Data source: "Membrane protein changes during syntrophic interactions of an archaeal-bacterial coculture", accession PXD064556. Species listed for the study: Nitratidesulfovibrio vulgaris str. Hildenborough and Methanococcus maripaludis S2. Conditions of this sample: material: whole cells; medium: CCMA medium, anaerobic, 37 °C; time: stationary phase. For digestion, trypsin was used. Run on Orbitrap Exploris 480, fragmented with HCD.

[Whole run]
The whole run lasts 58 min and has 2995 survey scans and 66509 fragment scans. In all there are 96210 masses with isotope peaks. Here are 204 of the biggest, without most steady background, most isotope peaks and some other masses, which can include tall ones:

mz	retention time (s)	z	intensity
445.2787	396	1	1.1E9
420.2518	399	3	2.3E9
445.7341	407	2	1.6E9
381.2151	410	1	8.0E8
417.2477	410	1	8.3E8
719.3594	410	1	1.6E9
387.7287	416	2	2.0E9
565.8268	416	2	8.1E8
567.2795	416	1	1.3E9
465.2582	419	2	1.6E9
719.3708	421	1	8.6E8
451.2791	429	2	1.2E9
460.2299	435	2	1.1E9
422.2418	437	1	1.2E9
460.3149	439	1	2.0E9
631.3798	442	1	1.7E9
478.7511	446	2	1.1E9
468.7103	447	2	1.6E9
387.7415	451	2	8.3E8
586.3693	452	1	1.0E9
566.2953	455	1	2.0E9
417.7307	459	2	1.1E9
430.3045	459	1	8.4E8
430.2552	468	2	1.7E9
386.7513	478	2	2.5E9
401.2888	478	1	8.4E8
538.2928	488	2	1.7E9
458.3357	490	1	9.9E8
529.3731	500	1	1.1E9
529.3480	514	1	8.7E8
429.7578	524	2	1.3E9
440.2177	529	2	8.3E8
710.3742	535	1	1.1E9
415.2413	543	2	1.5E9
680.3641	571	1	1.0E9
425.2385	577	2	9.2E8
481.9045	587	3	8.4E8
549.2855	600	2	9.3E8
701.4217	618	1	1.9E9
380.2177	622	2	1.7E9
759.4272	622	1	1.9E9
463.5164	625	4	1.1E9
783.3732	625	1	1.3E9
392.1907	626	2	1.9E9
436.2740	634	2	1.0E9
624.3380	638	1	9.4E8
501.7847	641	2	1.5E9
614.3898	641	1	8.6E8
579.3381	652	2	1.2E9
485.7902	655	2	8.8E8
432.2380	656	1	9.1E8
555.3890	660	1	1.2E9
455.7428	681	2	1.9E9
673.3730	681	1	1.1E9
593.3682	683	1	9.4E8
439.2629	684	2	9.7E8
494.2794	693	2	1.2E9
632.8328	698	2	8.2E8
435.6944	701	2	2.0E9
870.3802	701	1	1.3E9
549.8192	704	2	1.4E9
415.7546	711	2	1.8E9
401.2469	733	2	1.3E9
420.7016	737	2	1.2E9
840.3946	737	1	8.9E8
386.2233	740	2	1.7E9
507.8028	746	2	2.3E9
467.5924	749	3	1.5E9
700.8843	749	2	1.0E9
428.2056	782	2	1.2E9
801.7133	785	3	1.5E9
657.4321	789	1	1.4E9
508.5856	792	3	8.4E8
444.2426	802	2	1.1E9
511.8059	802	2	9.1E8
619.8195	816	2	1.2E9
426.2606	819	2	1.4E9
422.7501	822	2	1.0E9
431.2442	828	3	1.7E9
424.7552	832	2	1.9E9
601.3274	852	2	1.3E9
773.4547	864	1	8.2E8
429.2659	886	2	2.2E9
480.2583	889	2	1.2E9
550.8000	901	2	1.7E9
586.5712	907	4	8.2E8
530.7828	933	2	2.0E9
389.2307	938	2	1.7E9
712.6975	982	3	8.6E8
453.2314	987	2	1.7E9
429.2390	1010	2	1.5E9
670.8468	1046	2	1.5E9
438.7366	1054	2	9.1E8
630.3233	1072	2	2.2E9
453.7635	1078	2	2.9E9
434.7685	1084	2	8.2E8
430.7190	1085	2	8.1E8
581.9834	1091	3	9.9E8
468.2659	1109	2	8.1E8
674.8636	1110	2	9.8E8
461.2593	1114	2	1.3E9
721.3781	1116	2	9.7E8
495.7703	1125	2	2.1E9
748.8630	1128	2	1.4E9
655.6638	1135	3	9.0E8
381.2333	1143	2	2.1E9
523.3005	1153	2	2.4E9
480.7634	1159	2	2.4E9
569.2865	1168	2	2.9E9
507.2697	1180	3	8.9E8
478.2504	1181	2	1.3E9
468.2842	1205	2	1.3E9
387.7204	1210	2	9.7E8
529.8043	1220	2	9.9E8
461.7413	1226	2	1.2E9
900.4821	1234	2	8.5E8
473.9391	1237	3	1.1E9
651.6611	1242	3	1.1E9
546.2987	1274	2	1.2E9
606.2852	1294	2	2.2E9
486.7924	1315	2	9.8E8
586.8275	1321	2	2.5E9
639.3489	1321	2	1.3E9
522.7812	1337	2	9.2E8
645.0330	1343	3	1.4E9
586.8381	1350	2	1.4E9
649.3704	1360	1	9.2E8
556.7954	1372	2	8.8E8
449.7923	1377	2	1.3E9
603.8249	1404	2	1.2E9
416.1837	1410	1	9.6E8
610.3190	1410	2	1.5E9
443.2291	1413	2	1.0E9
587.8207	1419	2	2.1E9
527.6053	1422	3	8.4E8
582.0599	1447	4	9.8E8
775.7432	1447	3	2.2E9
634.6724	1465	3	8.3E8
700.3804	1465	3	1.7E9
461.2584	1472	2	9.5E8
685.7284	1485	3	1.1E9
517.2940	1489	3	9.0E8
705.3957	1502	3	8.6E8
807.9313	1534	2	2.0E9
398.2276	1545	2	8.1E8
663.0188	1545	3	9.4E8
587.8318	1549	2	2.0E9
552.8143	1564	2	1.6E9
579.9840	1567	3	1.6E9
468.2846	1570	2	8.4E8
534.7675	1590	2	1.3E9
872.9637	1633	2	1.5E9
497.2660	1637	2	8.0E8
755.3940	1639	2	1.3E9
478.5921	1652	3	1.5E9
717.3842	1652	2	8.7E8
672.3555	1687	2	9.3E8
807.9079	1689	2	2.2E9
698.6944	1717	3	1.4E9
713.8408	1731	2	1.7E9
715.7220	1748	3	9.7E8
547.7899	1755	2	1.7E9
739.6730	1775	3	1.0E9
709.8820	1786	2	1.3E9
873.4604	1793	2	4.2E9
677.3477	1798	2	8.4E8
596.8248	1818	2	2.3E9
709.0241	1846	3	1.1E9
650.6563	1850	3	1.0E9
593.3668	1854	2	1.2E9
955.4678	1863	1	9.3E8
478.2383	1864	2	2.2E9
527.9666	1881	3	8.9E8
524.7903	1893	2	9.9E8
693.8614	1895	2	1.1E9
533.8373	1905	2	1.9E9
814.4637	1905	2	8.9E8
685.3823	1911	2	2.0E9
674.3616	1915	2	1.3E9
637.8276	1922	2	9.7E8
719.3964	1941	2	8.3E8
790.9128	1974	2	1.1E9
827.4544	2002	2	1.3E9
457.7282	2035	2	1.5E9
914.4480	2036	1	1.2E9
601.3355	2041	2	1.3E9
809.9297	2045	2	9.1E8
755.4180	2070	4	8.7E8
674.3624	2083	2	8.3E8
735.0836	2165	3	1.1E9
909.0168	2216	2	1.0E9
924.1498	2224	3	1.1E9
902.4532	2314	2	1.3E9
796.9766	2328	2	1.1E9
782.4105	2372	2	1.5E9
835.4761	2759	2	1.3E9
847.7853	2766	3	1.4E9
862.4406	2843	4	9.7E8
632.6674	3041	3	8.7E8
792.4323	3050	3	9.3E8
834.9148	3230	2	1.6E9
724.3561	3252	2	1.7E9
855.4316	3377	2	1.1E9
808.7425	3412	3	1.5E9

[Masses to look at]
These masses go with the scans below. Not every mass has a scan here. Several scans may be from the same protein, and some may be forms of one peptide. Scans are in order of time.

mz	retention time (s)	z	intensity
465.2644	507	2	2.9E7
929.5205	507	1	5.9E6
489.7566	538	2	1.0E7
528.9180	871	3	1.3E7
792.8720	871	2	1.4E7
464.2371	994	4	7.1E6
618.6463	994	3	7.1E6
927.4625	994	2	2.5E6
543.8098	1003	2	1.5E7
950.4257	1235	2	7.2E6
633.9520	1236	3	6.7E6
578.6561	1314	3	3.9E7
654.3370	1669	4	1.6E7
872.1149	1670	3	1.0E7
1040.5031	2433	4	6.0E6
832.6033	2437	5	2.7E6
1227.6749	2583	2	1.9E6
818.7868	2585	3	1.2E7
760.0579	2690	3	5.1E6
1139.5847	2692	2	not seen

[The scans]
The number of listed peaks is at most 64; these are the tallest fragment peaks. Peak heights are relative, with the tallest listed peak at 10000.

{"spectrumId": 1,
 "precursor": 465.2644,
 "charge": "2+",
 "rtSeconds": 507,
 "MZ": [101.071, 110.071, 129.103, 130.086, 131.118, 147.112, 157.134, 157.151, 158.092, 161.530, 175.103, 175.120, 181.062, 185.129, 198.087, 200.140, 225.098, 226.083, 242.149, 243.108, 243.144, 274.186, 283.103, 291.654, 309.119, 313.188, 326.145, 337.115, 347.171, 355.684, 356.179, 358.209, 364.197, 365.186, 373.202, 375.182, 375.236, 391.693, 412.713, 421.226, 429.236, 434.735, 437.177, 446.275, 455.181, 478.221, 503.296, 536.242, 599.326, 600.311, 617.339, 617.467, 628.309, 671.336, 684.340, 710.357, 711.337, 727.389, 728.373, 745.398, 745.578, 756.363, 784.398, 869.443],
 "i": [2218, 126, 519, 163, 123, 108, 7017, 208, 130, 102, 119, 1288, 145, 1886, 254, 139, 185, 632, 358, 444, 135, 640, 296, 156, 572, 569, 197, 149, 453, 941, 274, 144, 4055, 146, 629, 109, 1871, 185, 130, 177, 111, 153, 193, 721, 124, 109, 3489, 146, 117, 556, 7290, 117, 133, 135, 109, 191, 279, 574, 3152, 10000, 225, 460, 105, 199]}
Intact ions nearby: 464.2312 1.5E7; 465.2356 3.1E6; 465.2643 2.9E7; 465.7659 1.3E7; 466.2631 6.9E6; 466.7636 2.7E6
Interpreted peaks:
101.071 imm Q
157.134 a2
158.092 y1-NH3
175.120 y1
185.129 b2
242.149 int(IQ)
243.108 int(QN)
243.144 y5-H2O^2
274.186 y2
313.188 b3
358.209 y3-NH3
364.197 y7-H2O^2
373.202 y7^2
375.236 y3
446.275 y4
503.296 y5
599.326 y6-H2O
600.311 y6-NH3
617.339 y6
727.389 y7-H2O
728.373 y7-NH3
745.398 y7
Suggested sequence: AIQNGATVR (prob. 0.99)
From: Peptidyl-prolyl cis-trans isomerase (DVU_2569, Q728N4, Nitratidesulfovibrio vulgaris)

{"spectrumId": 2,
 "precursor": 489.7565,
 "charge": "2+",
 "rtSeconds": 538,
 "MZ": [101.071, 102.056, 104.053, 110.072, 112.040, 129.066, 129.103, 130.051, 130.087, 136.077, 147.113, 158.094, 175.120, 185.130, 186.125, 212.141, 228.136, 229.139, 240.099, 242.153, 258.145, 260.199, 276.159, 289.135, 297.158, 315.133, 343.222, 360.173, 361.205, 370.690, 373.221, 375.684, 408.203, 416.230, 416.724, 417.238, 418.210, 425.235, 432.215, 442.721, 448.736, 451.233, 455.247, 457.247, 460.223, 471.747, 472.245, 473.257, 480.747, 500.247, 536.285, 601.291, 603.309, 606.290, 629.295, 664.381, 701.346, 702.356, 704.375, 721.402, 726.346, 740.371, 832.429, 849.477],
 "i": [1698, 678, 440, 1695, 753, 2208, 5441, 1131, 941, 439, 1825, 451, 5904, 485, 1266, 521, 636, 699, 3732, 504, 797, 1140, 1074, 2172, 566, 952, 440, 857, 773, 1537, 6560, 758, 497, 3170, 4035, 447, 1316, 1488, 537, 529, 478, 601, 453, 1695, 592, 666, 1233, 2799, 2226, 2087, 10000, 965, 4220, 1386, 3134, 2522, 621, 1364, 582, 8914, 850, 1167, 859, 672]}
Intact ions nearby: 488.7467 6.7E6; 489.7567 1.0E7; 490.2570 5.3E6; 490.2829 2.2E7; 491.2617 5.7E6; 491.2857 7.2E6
Interpreted peaks:
101.071 imm Q
102.056 a1
130.051 b1
136.077 imm Y
158.094 y1-NH3
175.120 y1
186.125 int(GK)
240.099 b2-H2O
315.133 b3
361.205 y6^2
373.221 y3
416.230 y7-H2O^2
416.724 y7-NH3^2
425.235 y7^2
480.747 precursor-H2O^2
536.285 y4
606.290 b5
664.381 y5
704.375 y6-NH3
721.402 y6
832.429 y7-NH3
Suggested sequence: [+42.0106]-SQGKYPTR (prob. 0.99)
From: Uncharacterized protein (DVU_1174, Q72CV9, Nitratidesulfovibrio vulgaris)
Likely also present: IRDDEPHGEIER, 3+, precursor 489.24. Ions: b4 500.247, y5 603.309, b5 629.295, b6 726.346, y6 740.371

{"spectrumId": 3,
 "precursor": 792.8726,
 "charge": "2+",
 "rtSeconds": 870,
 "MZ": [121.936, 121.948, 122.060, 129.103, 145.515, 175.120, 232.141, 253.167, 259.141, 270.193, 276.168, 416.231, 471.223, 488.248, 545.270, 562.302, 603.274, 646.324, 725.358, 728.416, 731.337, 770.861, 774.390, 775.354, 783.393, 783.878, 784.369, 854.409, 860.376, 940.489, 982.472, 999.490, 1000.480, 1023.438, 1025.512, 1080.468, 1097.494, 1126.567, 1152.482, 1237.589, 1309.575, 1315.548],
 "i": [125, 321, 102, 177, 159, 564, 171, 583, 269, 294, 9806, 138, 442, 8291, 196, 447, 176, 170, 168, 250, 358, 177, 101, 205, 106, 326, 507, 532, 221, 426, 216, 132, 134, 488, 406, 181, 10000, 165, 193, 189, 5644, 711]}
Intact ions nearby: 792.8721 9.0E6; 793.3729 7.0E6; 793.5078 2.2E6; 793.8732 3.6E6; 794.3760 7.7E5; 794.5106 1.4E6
Interpreted peaks:
175.120 y1
253.167 b2-NH3
259.141 y2-NH3
270.193 b2
276.168 y2
416.231 b3-NH3
471.223 y4-NH3
488.248 y4
545.270 b4-NH3
562.302 b4
603.274 y5
725.358 b5
731.337 y6
854.409 b6
860.376 y7
982.472 b7
1023.438 y8
1080.468 b8-NH3
1097.494 b8
1152.482 y9
1309.575 b10
1315.548 y10
Suggested sequence: IRYEYEQDPDTR (prob. 0.99)
From: Uncharacterized protein (DVU_1174, Q72CV9, Nitratidesulfovibrio vulgaris)

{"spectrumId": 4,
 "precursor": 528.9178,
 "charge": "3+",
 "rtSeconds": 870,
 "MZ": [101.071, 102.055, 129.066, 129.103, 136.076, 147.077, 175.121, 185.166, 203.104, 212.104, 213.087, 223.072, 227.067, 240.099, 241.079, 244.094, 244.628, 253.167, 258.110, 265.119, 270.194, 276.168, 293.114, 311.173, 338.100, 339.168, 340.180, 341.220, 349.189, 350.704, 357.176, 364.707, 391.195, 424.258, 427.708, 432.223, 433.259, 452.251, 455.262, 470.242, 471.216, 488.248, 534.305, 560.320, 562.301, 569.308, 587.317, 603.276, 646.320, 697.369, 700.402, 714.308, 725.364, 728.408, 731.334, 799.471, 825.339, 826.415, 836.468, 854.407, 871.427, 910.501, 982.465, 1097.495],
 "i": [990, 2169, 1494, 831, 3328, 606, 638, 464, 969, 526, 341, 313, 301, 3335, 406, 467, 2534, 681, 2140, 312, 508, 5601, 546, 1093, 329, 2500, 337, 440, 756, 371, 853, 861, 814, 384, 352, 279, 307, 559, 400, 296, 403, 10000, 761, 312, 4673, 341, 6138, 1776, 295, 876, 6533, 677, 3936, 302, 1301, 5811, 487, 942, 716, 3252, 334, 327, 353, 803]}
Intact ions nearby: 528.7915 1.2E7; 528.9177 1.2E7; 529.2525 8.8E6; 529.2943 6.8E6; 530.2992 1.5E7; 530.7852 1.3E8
The same neutral mass as scan 3, at another charge and at about the same time. Shared peaks include that scan's b6, b7, b8, y1, y2, y4, y5 and y6.
Interpreted peaks:
101.071 imm Q
102.055 imm E
136.076 imm Y
175.121 y1
213.087 int(DP)
240.099 int(EQ-H2O)
244.094 int(QD)
244.628 y4^2
253.167 b2-NH3
258.110 int(EQ)
265.119 int(YE-CO)
270.194 b2
276.168 y2
293.114 int(YE)
391.195 y3
427.708 b6^2
433.259 b3
470.242 y4-H2O
488.248 y4
534.305 a4
562.301 b4
603.276 y5
697.369 a5
714.308 y6-NH3
725.364 b5
731.334 y6
826.415 a6
854.407 b6
982.465 b7
1097.495 b8
Suggested sequence: IRYEYEQDPDTR (prob. 0.99)
From: Uncharacterized protein (DVU_1174, Q72CV9, Nitratidesulfovibrio vulgaris)

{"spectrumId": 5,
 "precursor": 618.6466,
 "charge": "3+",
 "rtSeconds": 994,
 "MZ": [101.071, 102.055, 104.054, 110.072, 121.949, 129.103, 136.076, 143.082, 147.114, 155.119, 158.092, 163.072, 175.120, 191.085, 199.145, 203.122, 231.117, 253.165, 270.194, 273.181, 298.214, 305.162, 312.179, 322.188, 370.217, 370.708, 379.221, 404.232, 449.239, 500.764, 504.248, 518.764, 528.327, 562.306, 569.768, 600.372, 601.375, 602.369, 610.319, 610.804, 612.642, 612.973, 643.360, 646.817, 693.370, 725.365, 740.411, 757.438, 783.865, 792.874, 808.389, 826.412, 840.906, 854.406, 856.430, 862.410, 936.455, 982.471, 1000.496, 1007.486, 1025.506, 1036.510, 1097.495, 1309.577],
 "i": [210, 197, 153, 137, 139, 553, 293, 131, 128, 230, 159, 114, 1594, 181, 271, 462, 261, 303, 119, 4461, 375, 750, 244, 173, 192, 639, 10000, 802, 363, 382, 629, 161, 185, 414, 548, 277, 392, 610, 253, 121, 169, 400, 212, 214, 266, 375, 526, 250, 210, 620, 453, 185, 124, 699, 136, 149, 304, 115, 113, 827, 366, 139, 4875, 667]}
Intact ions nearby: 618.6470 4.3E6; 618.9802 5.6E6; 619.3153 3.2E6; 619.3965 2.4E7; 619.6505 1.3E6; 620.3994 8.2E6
Relative to scan 4, the neutral mass is about 269.19 Da heavier. Shared peaks include scan 4's b2, b4, b5, b6, b7, b8 and y1. Shifted by that mass, divided by the ion's charge: that scan's y4 to 757.438 (y6 here), y4^2 to 379.221 (y6^2 here).
Interpreted peaks:
101.071 imm Q
102.055 imm E
136.076 imm Y
158.092 y1-NH3
175.120 y1
253.165 b2-NH3
270.194 b2
273.181 y4^2
370.217 y6-H2O^2
370.708 y6-NH3^2
379.221 y6^2
500.764 y8^2
528.327 y4-NH3
562.306 b4
612.642 precursor-H2O^3
612.973 precursor-NH3^3
643.360 y5-NH3
646.817 y10^2
725.365 b5
740.411 y6-NH3
757.438 y6
783.865 b12^2
792.874 y12^2
826.412 a6
854.406 b6
862.410 y13-NH3^2
982.471 b7
1097.495 b8
1309.577 b10
Suggested sequence: IRYEYEQDPDTRLR (prob. 0.99)
From: Uncharacterized protein (DVU_1174, Q72CV9, Nitratidesulfovibrio vulgaris)

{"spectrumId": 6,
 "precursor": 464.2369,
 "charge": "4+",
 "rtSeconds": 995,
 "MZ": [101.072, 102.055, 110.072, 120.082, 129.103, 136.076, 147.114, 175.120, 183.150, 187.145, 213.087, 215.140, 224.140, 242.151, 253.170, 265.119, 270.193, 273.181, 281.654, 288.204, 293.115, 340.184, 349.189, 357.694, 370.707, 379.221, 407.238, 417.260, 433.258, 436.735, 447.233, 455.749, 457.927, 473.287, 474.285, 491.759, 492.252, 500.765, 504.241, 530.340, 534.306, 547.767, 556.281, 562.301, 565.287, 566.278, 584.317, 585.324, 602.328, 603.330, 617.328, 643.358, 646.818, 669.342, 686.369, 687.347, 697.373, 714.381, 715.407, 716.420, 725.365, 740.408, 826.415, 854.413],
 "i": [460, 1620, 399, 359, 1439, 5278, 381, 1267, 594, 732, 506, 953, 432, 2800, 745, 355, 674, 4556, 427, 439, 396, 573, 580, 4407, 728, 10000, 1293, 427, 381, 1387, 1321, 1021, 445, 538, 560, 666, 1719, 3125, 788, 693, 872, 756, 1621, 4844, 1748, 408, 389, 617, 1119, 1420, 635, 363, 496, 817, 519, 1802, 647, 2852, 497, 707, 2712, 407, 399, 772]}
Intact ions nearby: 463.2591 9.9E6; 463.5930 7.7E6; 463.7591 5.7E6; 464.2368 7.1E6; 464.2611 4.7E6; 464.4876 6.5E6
The same neutral mass as scan 5, at another charge and at about the same time. The peaks in common include that scan's b4, b5, b6, y1, y4^2, y6^2, y8^2 and y10^2.
Interpreted peaks:
101.072 imm Q
102.055 imm E
136.076 imm Y
175.120 y1
213.087 int(DP)
253.170 b2-NH3
265.119 int(YE-CO)
270.193 b2
273.181 y4^2
281.654 b4^2
288.204 y2
293.115 int(YE)
370.707 y6-NH3^2
379.221 y6^2
433.258 b3
436.735 y7^2
491.759 y8-H2O^2
492.252 y8-NH3^2
500.765 y8^2
534.306 a4
556.281 y9-H2O^2
562.301 b4
565.287 y9^2
643.358 y5-NH3
646.818 y10^2
697.373 a5
725.365 b5
740.408 y6-NH3
826.415 a6
854.413 b6
Suggested sequence: IRYEYEQDPDTRLR (prob. 0.99)
From: Uncharacterized protein (DVU_1174, Q72CV9, Nitratidesulfovibrio vulgaris)

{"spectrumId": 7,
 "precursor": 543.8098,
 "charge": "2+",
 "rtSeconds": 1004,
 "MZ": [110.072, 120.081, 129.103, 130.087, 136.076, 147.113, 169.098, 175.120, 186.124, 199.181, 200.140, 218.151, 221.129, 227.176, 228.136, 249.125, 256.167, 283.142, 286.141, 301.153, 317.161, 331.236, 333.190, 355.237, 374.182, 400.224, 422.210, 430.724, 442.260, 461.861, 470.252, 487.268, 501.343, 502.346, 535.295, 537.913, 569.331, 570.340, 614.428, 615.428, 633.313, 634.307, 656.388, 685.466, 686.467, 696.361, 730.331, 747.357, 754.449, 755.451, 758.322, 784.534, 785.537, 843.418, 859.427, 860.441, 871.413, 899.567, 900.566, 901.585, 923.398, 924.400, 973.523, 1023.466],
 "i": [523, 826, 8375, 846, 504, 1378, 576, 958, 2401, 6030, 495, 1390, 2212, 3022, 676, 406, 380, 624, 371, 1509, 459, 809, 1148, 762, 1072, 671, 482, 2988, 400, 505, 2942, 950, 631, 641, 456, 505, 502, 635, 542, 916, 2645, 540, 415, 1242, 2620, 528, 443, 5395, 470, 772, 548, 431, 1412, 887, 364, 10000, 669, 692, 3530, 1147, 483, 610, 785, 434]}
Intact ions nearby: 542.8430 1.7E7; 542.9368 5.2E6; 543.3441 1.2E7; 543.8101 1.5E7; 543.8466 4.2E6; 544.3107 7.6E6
Interpreted peaks:
110.072 imm H
136.076 imm Y
175.120 y1
199.181 a2
200.140 int(LN-CO)
227.176 b2
228.136 int(LN)
317.161 y5^2
333.190 y3
374.182 y6^2
422.210 y7-NH3^2
430.724 y7^2
470.252 y4
487.268 y8^2
535.295 precursor-NH3^2
633.313 y5
730.331 y6-NH3
747.357 y6
843.418 y7-NH3
860.441 y7
973.523 y8
Suggested sequence: LILNYHSAR (prob. 0.99)
From: Uncharacterized protein (DVU_1174, Q72CV9, Nitratidesulfovibrio vulgaris)
Likely also present: GKDVAIAVIAK, 2+, precursor 542.84. Ions: y1 147.113, b2 186.124, y2 218.151, b3 301.153, y3 331.236, b4 400.224, y5 501.343, y6 614.428, y7 685.466, b8 754.449, y8 784.534

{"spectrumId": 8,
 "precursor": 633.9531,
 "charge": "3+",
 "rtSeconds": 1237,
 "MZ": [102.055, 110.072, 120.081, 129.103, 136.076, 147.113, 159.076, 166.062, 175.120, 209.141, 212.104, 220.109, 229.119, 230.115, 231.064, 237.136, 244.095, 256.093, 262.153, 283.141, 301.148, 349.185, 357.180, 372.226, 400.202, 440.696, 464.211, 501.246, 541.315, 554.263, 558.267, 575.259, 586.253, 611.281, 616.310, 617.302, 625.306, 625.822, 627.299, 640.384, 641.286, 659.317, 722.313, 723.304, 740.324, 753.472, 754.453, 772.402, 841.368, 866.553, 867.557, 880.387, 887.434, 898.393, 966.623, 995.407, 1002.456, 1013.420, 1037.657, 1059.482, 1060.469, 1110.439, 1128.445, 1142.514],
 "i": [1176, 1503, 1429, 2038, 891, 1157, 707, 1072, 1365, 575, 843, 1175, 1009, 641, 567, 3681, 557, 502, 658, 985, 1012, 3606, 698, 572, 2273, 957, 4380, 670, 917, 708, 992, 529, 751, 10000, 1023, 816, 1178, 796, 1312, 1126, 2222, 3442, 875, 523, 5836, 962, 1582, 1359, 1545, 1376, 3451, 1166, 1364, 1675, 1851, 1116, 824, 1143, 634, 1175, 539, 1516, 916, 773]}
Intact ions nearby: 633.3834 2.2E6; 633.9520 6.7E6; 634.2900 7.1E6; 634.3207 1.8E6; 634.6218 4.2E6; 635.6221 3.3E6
Interpreted peaks:
102.055 imm E
110.072 imm H
120.081 imm F
136.076 imm Y
159.076 int(TG)
175.120 y1
209.141 a2
229.119 int(LD)
231.064 int(DD)
237.136 b2
262.153 y2
349.185 y3
400.202 b3
440.696 y8-H2O^2
464.211 y4
501.246 b4
558.267 b5
611.281 y5
659.317 b6
722.313 y6-H2O
723.304 y6-NH3
740.324 y6
772.402 b7
841.368 y7
880.387 y8-H2O
887.434 b8
898.393 y8
995.407 y9-H2O
1002.456 b9
1013.420 y9
1059.482 b10
1110.439 y10-H2O
1128.445 y10
1142.514 b11-H2O
Suggested sequence: VHYTGTLDDGTEFDSSR (prob. 0.99)
From: Peptidyl-prolyl cis-trans isomerase (DVU_2569, Q728N4, Nitratidesulfovibrio vulgaris)
Likely also present: AGTAVLLVGHVTK, 2+, precursor 633.38. Ions: y1 147.113, b3 230.115, y5 541.315, y6 640.384, y8 866.553

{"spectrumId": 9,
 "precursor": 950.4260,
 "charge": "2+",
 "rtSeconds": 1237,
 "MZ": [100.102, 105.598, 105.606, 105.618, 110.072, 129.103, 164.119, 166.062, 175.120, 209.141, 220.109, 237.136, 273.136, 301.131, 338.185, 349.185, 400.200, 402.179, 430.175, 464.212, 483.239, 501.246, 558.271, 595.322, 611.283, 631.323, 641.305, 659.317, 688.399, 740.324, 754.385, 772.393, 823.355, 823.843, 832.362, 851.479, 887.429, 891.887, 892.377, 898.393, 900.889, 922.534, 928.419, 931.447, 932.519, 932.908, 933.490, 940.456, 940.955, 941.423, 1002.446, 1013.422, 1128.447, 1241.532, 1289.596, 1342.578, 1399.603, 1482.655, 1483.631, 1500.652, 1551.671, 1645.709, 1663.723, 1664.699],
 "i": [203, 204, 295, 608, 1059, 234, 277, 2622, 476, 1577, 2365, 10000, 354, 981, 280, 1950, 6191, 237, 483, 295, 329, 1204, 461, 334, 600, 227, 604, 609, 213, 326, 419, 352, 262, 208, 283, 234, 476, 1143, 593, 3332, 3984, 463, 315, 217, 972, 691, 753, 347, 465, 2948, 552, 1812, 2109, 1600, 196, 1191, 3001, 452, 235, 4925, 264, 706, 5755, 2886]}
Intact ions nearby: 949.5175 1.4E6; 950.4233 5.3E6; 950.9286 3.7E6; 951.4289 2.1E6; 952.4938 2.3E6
Same neutral mass as scan 8, in a different charge state and at about the same time. The peaks in common include that scan's y1, y3, y4, y5, y6, y8, y9 and y10.
Interpreted peaks:
110.072 imm H
175.120 y1
209.141 a2
237.136 b2
273.136 int(HY-CO)
301.131 int(HY)
349.185 y3
400.200 b3
402.179 int(HYT)
464.212 y4
483.239 b4-H2O
501.246 b4
558.271 b5
611.283 y5
631.323 a6
641.305 b6-H2O
659.317 b6
740.324 y6
754.385 b7-H2O
823.355 y7-H2O
823.843 y15-NH3^2
832.362 y15^2
887.429 b8
891.887 y16-H2O^2
892.377 y16-NH3^2
898.393 y8
900.889 y16^2
941.423 precursor-H2O^2
1002.446 b9
1013.422 y9
1128.447 y10
1241.532 y11
1342.578 y12
1399.603 y13
1482.655 y14-H2O
1483.631 y14-NH3
1500.652 y14
1551.671 b14
1645.709 y15-H2O
1663.723 y15
Suggested sequence: VHYTGTLDDGTEFDSSR (prob. 0.99)
From: Peptidyl-prolyl cis-trans isomerase (DVU_2569, Q728N4, Nitratidesulfovibrio vulgaris)

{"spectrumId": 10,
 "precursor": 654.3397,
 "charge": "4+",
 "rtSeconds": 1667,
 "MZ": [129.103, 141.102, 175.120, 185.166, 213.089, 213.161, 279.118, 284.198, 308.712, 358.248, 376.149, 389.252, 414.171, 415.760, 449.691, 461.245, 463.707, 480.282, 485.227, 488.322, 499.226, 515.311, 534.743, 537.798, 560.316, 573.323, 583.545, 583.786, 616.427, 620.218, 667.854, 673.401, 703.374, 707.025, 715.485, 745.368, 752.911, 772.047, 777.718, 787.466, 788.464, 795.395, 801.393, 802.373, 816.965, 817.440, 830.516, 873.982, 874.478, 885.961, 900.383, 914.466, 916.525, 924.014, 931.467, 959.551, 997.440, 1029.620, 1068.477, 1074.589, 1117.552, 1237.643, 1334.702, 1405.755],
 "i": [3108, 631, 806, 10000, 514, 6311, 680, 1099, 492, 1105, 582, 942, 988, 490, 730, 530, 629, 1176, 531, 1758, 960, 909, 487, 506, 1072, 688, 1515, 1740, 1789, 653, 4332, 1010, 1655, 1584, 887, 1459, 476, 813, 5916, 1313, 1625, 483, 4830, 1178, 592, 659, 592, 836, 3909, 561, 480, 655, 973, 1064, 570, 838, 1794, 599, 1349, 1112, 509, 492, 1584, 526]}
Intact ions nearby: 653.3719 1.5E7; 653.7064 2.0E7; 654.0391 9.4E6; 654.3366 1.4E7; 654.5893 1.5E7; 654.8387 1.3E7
Interpreted peaks:
175.120 y1
185.166 a2
213.089 int(PD)
213.161 b2
284.198 b3
308.712 y5^2
358.248 y6^2
376.149 int(PYD)
389.252 y3
415.760 y7^2
480.282 y8^2
488.322 y4
537.798 y9^2
667.854 y11^2
703.374 y12^2
707.025 y19^3
715.485 y6
745.368 y20^3
752.911 y13^2
777.718 y21^3
801.393 y22^3
817.440 y14^2
830.516 y7
885.961 y15^2
914.466 y16^2
959.551 y8
1074.589 y9
1117.552 y20^2
1237.643 y10
1334.702 y11
1405.755 y12
Suggested sequence: IVAPDGSFGHEVAPYDEDVKVITR (prob. 0.99)
From: Uncharacterized protein (DVU_1174, Q72CV9, Nitratidesulfovibrio vulgaris)

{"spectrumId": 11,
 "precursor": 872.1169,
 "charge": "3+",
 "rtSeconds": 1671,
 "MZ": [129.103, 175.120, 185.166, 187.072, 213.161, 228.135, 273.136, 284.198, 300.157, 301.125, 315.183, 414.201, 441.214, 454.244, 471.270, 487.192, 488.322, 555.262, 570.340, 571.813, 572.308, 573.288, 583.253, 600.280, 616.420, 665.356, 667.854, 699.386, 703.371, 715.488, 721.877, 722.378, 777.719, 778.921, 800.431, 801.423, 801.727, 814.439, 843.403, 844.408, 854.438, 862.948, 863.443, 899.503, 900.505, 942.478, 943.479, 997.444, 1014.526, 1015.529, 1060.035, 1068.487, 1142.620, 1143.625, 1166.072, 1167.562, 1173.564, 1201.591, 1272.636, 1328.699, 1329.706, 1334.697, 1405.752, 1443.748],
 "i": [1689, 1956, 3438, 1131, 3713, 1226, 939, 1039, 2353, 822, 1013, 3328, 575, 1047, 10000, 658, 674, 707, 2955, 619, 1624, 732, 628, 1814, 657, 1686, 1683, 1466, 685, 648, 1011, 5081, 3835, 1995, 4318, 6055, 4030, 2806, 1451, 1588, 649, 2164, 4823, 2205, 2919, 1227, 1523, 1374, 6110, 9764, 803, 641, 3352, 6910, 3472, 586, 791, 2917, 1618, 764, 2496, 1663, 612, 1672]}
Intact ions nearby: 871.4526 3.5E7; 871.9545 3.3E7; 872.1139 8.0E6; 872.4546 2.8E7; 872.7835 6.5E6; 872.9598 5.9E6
Same neutral mass as scan 10, in a different charge state and at about the same time. Shared peaks include scan 10's y1, y4, y6, y11, y11^2, y12, y12^2 and y21^3.
Interpreted peaks:
175.120 y1
185.166 a2
213.161 b2
284.198 b3
471.270 y8-H2O^2
488.322 y4
616.420 y5
667.854 y11^2
703.371 y12^2
715.488 y6
777.719 y21^3
1060.035 y19^2
1166.072 y21^2
1201.591 y22^2
1334.697 y11
1405.752 y12
Suggested sequence: IVAPDGSFGHEVAPYDEDVKVITR (prob. 0.90)
From: Uncharacterized protein (DVU_1174, Q72CV9, Nitratidesulfovibrio vulgaris)
Likely also present: DAINWKDVTEVPAQR, 2+, precursor 871.46. Ions: b2 187.072, b3 300.157, b4 414.201, y5 570.340, b5 600.280, y6 699.386, y7 800.431, b7 843.403, y8 899.503, b8 942.478, y9 1014.526, y10 1142.620, y11 1328.699

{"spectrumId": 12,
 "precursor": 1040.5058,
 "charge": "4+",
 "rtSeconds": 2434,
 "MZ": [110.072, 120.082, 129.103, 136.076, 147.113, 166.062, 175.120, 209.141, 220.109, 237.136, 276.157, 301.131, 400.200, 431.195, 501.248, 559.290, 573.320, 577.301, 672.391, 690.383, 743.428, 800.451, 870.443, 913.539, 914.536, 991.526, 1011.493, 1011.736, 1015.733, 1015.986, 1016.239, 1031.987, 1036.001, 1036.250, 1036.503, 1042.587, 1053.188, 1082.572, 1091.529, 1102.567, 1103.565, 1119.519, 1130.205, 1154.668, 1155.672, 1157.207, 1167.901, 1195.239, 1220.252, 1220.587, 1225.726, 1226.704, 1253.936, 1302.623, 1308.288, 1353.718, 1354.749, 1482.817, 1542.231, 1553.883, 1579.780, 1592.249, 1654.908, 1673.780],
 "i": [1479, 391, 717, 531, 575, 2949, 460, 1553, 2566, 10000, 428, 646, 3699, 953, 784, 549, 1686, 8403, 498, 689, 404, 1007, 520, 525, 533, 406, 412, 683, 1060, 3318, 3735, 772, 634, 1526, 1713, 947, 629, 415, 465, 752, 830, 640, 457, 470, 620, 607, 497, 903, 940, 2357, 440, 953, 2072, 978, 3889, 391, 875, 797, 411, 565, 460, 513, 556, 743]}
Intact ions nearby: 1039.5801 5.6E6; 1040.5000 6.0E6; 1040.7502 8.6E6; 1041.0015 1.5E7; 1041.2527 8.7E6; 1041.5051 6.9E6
Relative to scan 8, the neutral mass is about 2259.16 Da heavier. The peaks in common include scan 8's b2, b3 and b4.
Interpreted peaks:
110.072 imm H
120.082 imm F
129.103 y1-H2O
136.076 imm Y
147.113 y1
209.141 a2
237.136 b2
276.157 y2
301.131 int(HY)
400.200 b3
431.195 int(EGML)
501.248 b4
559.290 y5-H2O
577.301 y5
690.383 y6
991.526 y9
1015.733 y36^4
1015.986 y36^4 13C
1016.239 y36^4 13C2
1036.001 precursor-H2O^4
1036.250 precursor-NH3^4
1036.503 precursor-NH3^4 13C
1053.188 y28^3
1091.529 y29^3
1102.567 y10-H2O
1103.565 y10-H2O 13C
1119.519 b30^3
1157.207 b31^3
1220.252 y33^3
1220.587 y33^3 13C
1253.936 y34^3
1308.288 y35^3
Suggested sequence: VHYTGTLDDGTEFDSSRDREPLEFTLGEGMLIPGFEK (prob. 0.90)
From: Peptidyl-prolyl cis-trans isomerase (DVU_2569, Q728N4, Nitratidesulfovibrio vulgaris)

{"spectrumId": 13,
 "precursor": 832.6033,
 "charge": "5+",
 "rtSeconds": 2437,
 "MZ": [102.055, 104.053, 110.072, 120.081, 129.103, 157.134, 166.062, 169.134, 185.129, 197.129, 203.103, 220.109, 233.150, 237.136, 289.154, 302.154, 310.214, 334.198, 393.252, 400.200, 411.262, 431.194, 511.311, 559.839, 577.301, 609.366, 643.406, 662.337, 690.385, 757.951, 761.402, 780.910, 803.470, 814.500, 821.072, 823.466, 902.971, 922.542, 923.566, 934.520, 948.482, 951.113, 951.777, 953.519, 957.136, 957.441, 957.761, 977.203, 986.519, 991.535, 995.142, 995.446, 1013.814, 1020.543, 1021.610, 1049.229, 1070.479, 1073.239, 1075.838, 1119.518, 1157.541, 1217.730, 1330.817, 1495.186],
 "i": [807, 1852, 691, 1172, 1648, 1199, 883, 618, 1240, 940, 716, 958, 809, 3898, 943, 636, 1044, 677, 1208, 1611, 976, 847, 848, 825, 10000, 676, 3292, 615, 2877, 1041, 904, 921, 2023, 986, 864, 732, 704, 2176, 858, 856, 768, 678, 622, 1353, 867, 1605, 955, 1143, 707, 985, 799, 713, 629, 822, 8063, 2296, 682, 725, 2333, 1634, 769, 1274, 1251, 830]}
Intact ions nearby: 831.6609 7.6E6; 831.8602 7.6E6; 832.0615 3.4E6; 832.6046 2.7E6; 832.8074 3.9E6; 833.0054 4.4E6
The same neutral mass as scan 12, in a different charge state and at about the same time. The peaks in common include that scan's b2, b3, b30^3, y5, y6 and y9.
Interpreted peaks:
102.055 imm E
104.053 imm M
110.072 imm H
120.081 imm F
129.103 y1-H2O
237.136 b2
289.154 y5^2
302.154 int(GML)
400.200 b3
431.194 int(PGFE)
577.301 y5
690.385 y6
803.470 y7
934.520 y8
991.535 y9
1013.814 b27^3
1075.838 b29^3
1119.518 b30^3
Suggested sequence: VHYTGTLDDGTEFDSSRDREPLEFTLGEGMLIPGFEK (prob. 0.60)
From: Peptidyl-prolyl cis-trans isomerase (DVU_2569, Q728N4, Nitratidesulfovibrio vulgaris), if the peptide is right

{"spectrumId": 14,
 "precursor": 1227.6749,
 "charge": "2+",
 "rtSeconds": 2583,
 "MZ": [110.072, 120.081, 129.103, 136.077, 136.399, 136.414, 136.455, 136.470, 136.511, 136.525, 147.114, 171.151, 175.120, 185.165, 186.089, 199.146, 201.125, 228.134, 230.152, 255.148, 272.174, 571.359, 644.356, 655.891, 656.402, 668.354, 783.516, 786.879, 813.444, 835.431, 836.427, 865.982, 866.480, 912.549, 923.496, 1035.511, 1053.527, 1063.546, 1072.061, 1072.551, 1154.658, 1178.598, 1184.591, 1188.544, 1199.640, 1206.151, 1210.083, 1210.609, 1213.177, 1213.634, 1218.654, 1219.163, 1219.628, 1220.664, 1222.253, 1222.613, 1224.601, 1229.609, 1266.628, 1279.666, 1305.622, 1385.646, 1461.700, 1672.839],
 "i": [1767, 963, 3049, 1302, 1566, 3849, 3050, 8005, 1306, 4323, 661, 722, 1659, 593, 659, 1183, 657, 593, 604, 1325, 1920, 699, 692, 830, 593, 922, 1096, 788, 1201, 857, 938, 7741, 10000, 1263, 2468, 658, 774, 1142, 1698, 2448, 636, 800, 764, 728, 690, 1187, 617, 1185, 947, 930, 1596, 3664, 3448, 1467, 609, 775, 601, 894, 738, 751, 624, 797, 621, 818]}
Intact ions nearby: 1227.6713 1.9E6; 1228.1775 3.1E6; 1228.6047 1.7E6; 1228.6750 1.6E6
Interpreted peaks:
136.077 imm Y
171.151 a2
175.120 y1
199.146 b2
255.148 y2-NH3
272.174 y2
571.359 y5
655.891 y11^2
783.516 y7
836.427 b15^2
865.982 y15^2
866.480 y15^2 13C
912.549 y8
923.496 y16^2
1063.546 y19-NH3^2
1072.061 y19^2
1218.654 precursor-H2O^2
1219.163 precursor-NH3^2
Suggested sequence: VVIPAEDAYGERLEELVISVPR (prob. 0.99)
From: Peptidyl-prolyl cis-trans isomerase (DVU_2569, Q728N4, Nitratidesulfovibrio vulgaris)

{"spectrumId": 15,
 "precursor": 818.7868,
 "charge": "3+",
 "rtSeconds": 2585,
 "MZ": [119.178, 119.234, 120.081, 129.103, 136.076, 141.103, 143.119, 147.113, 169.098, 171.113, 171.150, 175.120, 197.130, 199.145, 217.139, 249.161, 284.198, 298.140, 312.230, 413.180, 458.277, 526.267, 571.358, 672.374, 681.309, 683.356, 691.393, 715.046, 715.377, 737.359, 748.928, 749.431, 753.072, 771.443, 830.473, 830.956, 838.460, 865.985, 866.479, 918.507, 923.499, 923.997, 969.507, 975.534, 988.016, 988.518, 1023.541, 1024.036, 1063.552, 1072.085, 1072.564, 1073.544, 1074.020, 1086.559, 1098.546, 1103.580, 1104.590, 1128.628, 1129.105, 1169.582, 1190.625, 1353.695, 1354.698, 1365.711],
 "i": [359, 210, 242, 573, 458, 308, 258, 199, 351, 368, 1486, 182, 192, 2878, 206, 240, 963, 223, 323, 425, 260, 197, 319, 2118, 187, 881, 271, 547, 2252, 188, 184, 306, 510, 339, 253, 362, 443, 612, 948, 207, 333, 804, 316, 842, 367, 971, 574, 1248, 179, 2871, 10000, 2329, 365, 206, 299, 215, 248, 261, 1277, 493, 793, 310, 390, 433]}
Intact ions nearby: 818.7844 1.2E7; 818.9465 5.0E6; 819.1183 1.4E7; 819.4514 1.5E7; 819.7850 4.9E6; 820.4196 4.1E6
The same neutral mass as scan 14, at another charge and at about the same time. Shared peaks include scan 14's b2, y1, y5, y15^2 and y16^2.
Interpreted peaks:
136.076 imm Y
171.150 a2
175.120 y1
199.145 b2
312.230 b3
458.277 y4
571.358 y5
715.046 y19^3
748.928 y13^2
749.431 y13^2 13C
830.473 y14^2
865.985 y15^2
866.479 y15^2 13C
923.499 y16^2
988.016 y17^2
1023.541 y18^2
1024.036 y18^2 13C
1063.552 y19-NH3^2
Suggested sequence: VVIPAEDAYGERLEELVISVPR (prob. 0.99)
From: Peptidyl-prolyl cis-trans isomerase (DVU_2569, Q728N4, Nitratidesulfovibrio vulgaris)
Likely also present: GLLYSQGFVPWELK, 2+, precursor 818.95. Ions: y1 147.113, b2 171.113, b3 284.198, y5 672.374, y6 771.443, y8 975.534, y10 1190.625, y11 1353.695

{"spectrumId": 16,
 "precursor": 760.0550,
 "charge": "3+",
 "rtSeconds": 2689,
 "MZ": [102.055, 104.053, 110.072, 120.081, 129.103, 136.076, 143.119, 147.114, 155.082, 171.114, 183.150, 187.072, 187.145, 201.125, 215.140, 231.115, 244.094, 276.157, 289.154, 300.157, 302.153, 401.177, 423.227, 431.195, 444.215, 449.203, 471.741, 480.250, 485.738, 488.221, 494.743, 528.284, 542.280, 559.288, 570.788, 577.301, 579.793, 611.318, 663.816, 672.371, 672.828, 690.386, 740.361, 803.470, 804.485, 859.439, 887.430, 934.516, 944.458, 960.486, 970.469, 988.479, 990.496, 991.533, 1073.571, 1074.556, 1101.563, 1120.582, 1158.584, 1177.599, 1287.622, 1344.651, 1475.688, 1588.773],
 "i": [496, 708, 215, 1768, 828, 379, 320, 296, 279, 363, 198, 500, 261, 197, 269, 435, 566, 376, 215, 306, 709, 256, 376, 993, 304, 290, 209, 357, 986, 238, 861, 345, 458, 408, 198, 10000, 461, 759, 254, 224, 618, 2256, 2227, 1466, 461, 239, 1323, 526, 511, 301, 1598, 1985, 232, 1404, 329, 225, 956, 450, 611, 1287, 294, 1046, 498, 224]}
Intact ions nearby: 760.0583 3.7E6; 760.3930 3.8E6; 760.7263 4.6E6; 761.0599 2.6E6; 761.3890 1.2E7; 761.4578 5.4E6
Against scan 12, this peptide measures about 1880.85 Da lighter. Recurring here: that scan's y1, y2, y5, y6 and y9.
Interpreted peaks:
102.055 imm E
104.053 imm M
120.081 imm F
129.103 y1-H2O
143.119 int(LG-CO)
147.114 y1
155.082 int(PG)
171.114 int(LG)
187.072 int(GE)
187.145 int(TL-CO)
215.140 int(TL)
244.094 int(GEG)
276.157 y2
289.154 y5^2
300.157 int(LGE)
302.153 int(GML)
401.177 b3
423.227 y3
431.195 int(EGML)
444.215 b7^2
480.250 y4
485.738 b8-H2O^2
494.743 b8^2
542.280 b9-H2O^2
559.288 y5-H2O
570.788 b10-H2O^2
577.301 y5
579.793 b10^2
611.318 b5
672.371 y6-H2O
672.828 b12^2
690.386 y6
740.361 b6
803.470 y7
859.439 a7
887.430 b7
934.516 y8
960.486 a8
970.469 b8-H2O
988.479 b8
991.533 y9
1073.571 a9
1101.563 b9
1120.582 y10
1158.584 b10
1177.599 y11
1287.622 b11
1344.651 b12
1475.688 b13
1588.773 b14
Suggested sequence: DREPLEFTLGEGMLIPGFEK (prob. 0.99)
From: Peptidyl-prolyl cis-trans isomerase (DVU_2569, Q728N4, Nitratidesulfovibrio vulgaris)

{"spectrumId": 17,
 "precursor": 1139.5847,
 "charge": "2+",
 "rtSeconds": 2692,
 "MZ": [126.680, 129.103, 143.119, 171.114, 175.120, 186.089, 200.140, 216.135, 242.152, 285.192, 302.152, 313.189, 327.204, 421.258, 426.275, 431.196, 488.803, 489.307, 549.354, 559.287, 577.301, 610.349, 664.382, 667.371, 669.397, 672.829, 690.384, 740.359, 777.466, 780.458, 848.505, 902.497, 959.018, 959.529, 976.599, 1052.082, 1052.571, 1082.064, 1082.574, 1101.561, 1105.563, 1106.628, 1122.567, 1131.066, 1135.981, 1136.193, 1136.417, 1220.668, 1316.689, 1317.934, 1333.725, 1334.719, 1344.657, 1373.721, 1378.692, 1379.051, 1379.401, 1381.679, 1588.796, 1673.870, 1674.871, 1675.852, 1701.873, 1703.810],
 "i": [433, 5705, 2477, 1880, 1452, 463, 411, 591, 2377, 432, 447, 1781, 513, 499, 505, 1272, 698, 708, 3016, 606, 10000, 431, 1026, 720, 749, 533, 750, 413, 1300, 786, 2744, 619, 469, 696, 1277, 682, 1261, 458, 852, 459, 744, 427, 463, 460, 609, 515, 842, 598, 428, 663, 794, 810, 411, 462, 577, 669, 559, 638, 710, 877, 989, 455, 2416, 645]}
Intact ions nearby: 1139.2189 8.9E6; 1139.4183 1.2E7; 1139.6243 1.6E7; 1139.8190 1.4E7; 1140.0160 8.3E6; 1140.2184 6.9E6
The same neutral mass as scan 16, in a different charge state and at about the same time. Recurring here: scan 16's b6, b9, b12, b12^2, b14, y5 and y6.
Interpreted peaks:
129.103 y1-H2O
302.152 int(PGF)
431.196 int(EGML)
559.287 y5-H2O
577.301 y5
672.829 b12^2
690.384 y6
740.359 b6
1082.064 y19^2
1082.574 y19^2 13C
1101.561 b9
1131.066 precursor-NH3^2
1344.657 b12
1373.721 y13-H2O
1588.796 b14
1673.870 a15
1674.871 a15 13C
1701.873 b15
Suggested sequence: DREPLEFTLGEGMLIPGFEK (prob. 0.90)
From: Peptidyl-prolyl cis-trans isomerase (DVU_2569, Q728N4, Nitratidesulfovibrio vulgaris)

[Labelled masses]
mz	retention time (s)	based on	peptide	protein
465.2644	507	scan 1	AIQNGATVR	Peptidyl-prolyl cis-trans isomerase (Q728N4)
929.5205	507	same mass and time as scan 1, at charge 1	AIQNGATVR	Peptidyl-prolyl cis-trans isomerase (Q728N4)
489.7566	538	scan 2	[+42.0106]-SQGKYPTR	Uncharacterized protein (Q72CV9)
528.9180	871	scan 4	IRYEYEQDPDTR	Uncharacterized protein (Q72CV9)
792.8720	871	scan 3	IRYEYEQDPDTR	Uncharacterized protein (Q72CV9)
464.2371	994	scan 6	IRYEYEQDPDTRLR	Uncharacterized protein (Q72CV9)
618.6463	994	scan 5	IRYEYEQDPDTRLR	Uncharacterized protein (Q72CV9)
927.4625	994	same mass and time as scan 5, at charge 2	IRYEYEQDPDTRLR	Uncharacterized protein (Q72CV9)
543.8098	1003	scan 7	LILNYHSAR	Uncharacterized protein (Q72CV9)
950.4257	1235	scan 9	VHYTGTLDDGTEFDSSR	Peptidyl-prolyl cis-trans isomerase (Q728N4)
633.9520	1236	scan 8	VHYTGTLDDGTEFDSSR	Peptidyl-prolyl cis-trans isomerase (Q728N4)
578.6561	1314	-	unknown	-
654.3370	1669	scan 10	IVAPDGSFGHEVAPYDEDVKVITR	Uncharacterized protein (Q72CV9)
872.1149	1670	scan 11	IVAPDGSFGHEVAPYDEDVKVITR	Uncharacterized protein (Q72CV9)
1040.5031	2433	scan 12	VHYTGTLDDGTEFDSSRDREPLEFTLGEGMLIPGFEK	Peptidyl-prolyl cis-trans isomerase (Q728N4)
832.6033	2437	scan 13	VHYTGTLDDGTEFDSSRDREPLEFTLGEGMLIPGFEK (uncertain)	Peptidyl-prolyl cis-trans isomerase (Q728N4), if the peptide is right
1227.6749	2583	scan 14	VVIPAEDAYGERLEELVISVPR	Peptidyl-prolyl cis-trans isomerase (Q728N4)
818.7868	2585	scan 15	VVIPAEDAYGERLEELVISVPR	Peptidyl-prolyl cis-trans isomerase (Q728N4)
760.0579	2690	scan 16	DREPLEFTLGEGMLIPGFEK	Peptidyl-prolyl cis-trans isomerase (Q728N4)
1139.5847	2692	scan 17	DREPLEFTLGEGMLIPGFEK	Peptidyl-prolyl cis-trans isomerase (Q728N4)

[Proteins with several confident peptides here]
- Scans 1, 8, 9, 12, 14, 15, 16 and 17: 5 peptides of Peptidyl-prolyl cis-trans isomerase (DVU_2569, Q728N4, Nitratidesulfovibrio vulgaris). These scans cover residues 2-47 and 61-82 of its 141 residues. Scan 13 may belong here too.
- Scans 2, 3, 4, 5, 6, 7, 10 and 11: 5 peptides of Uncharacterized protein (DVU_1174, Q72CV9, Nitratidesulfovibrio vulgaris). These scans cover residues 2-23, 56-79 and 85-93 of its 125 residues.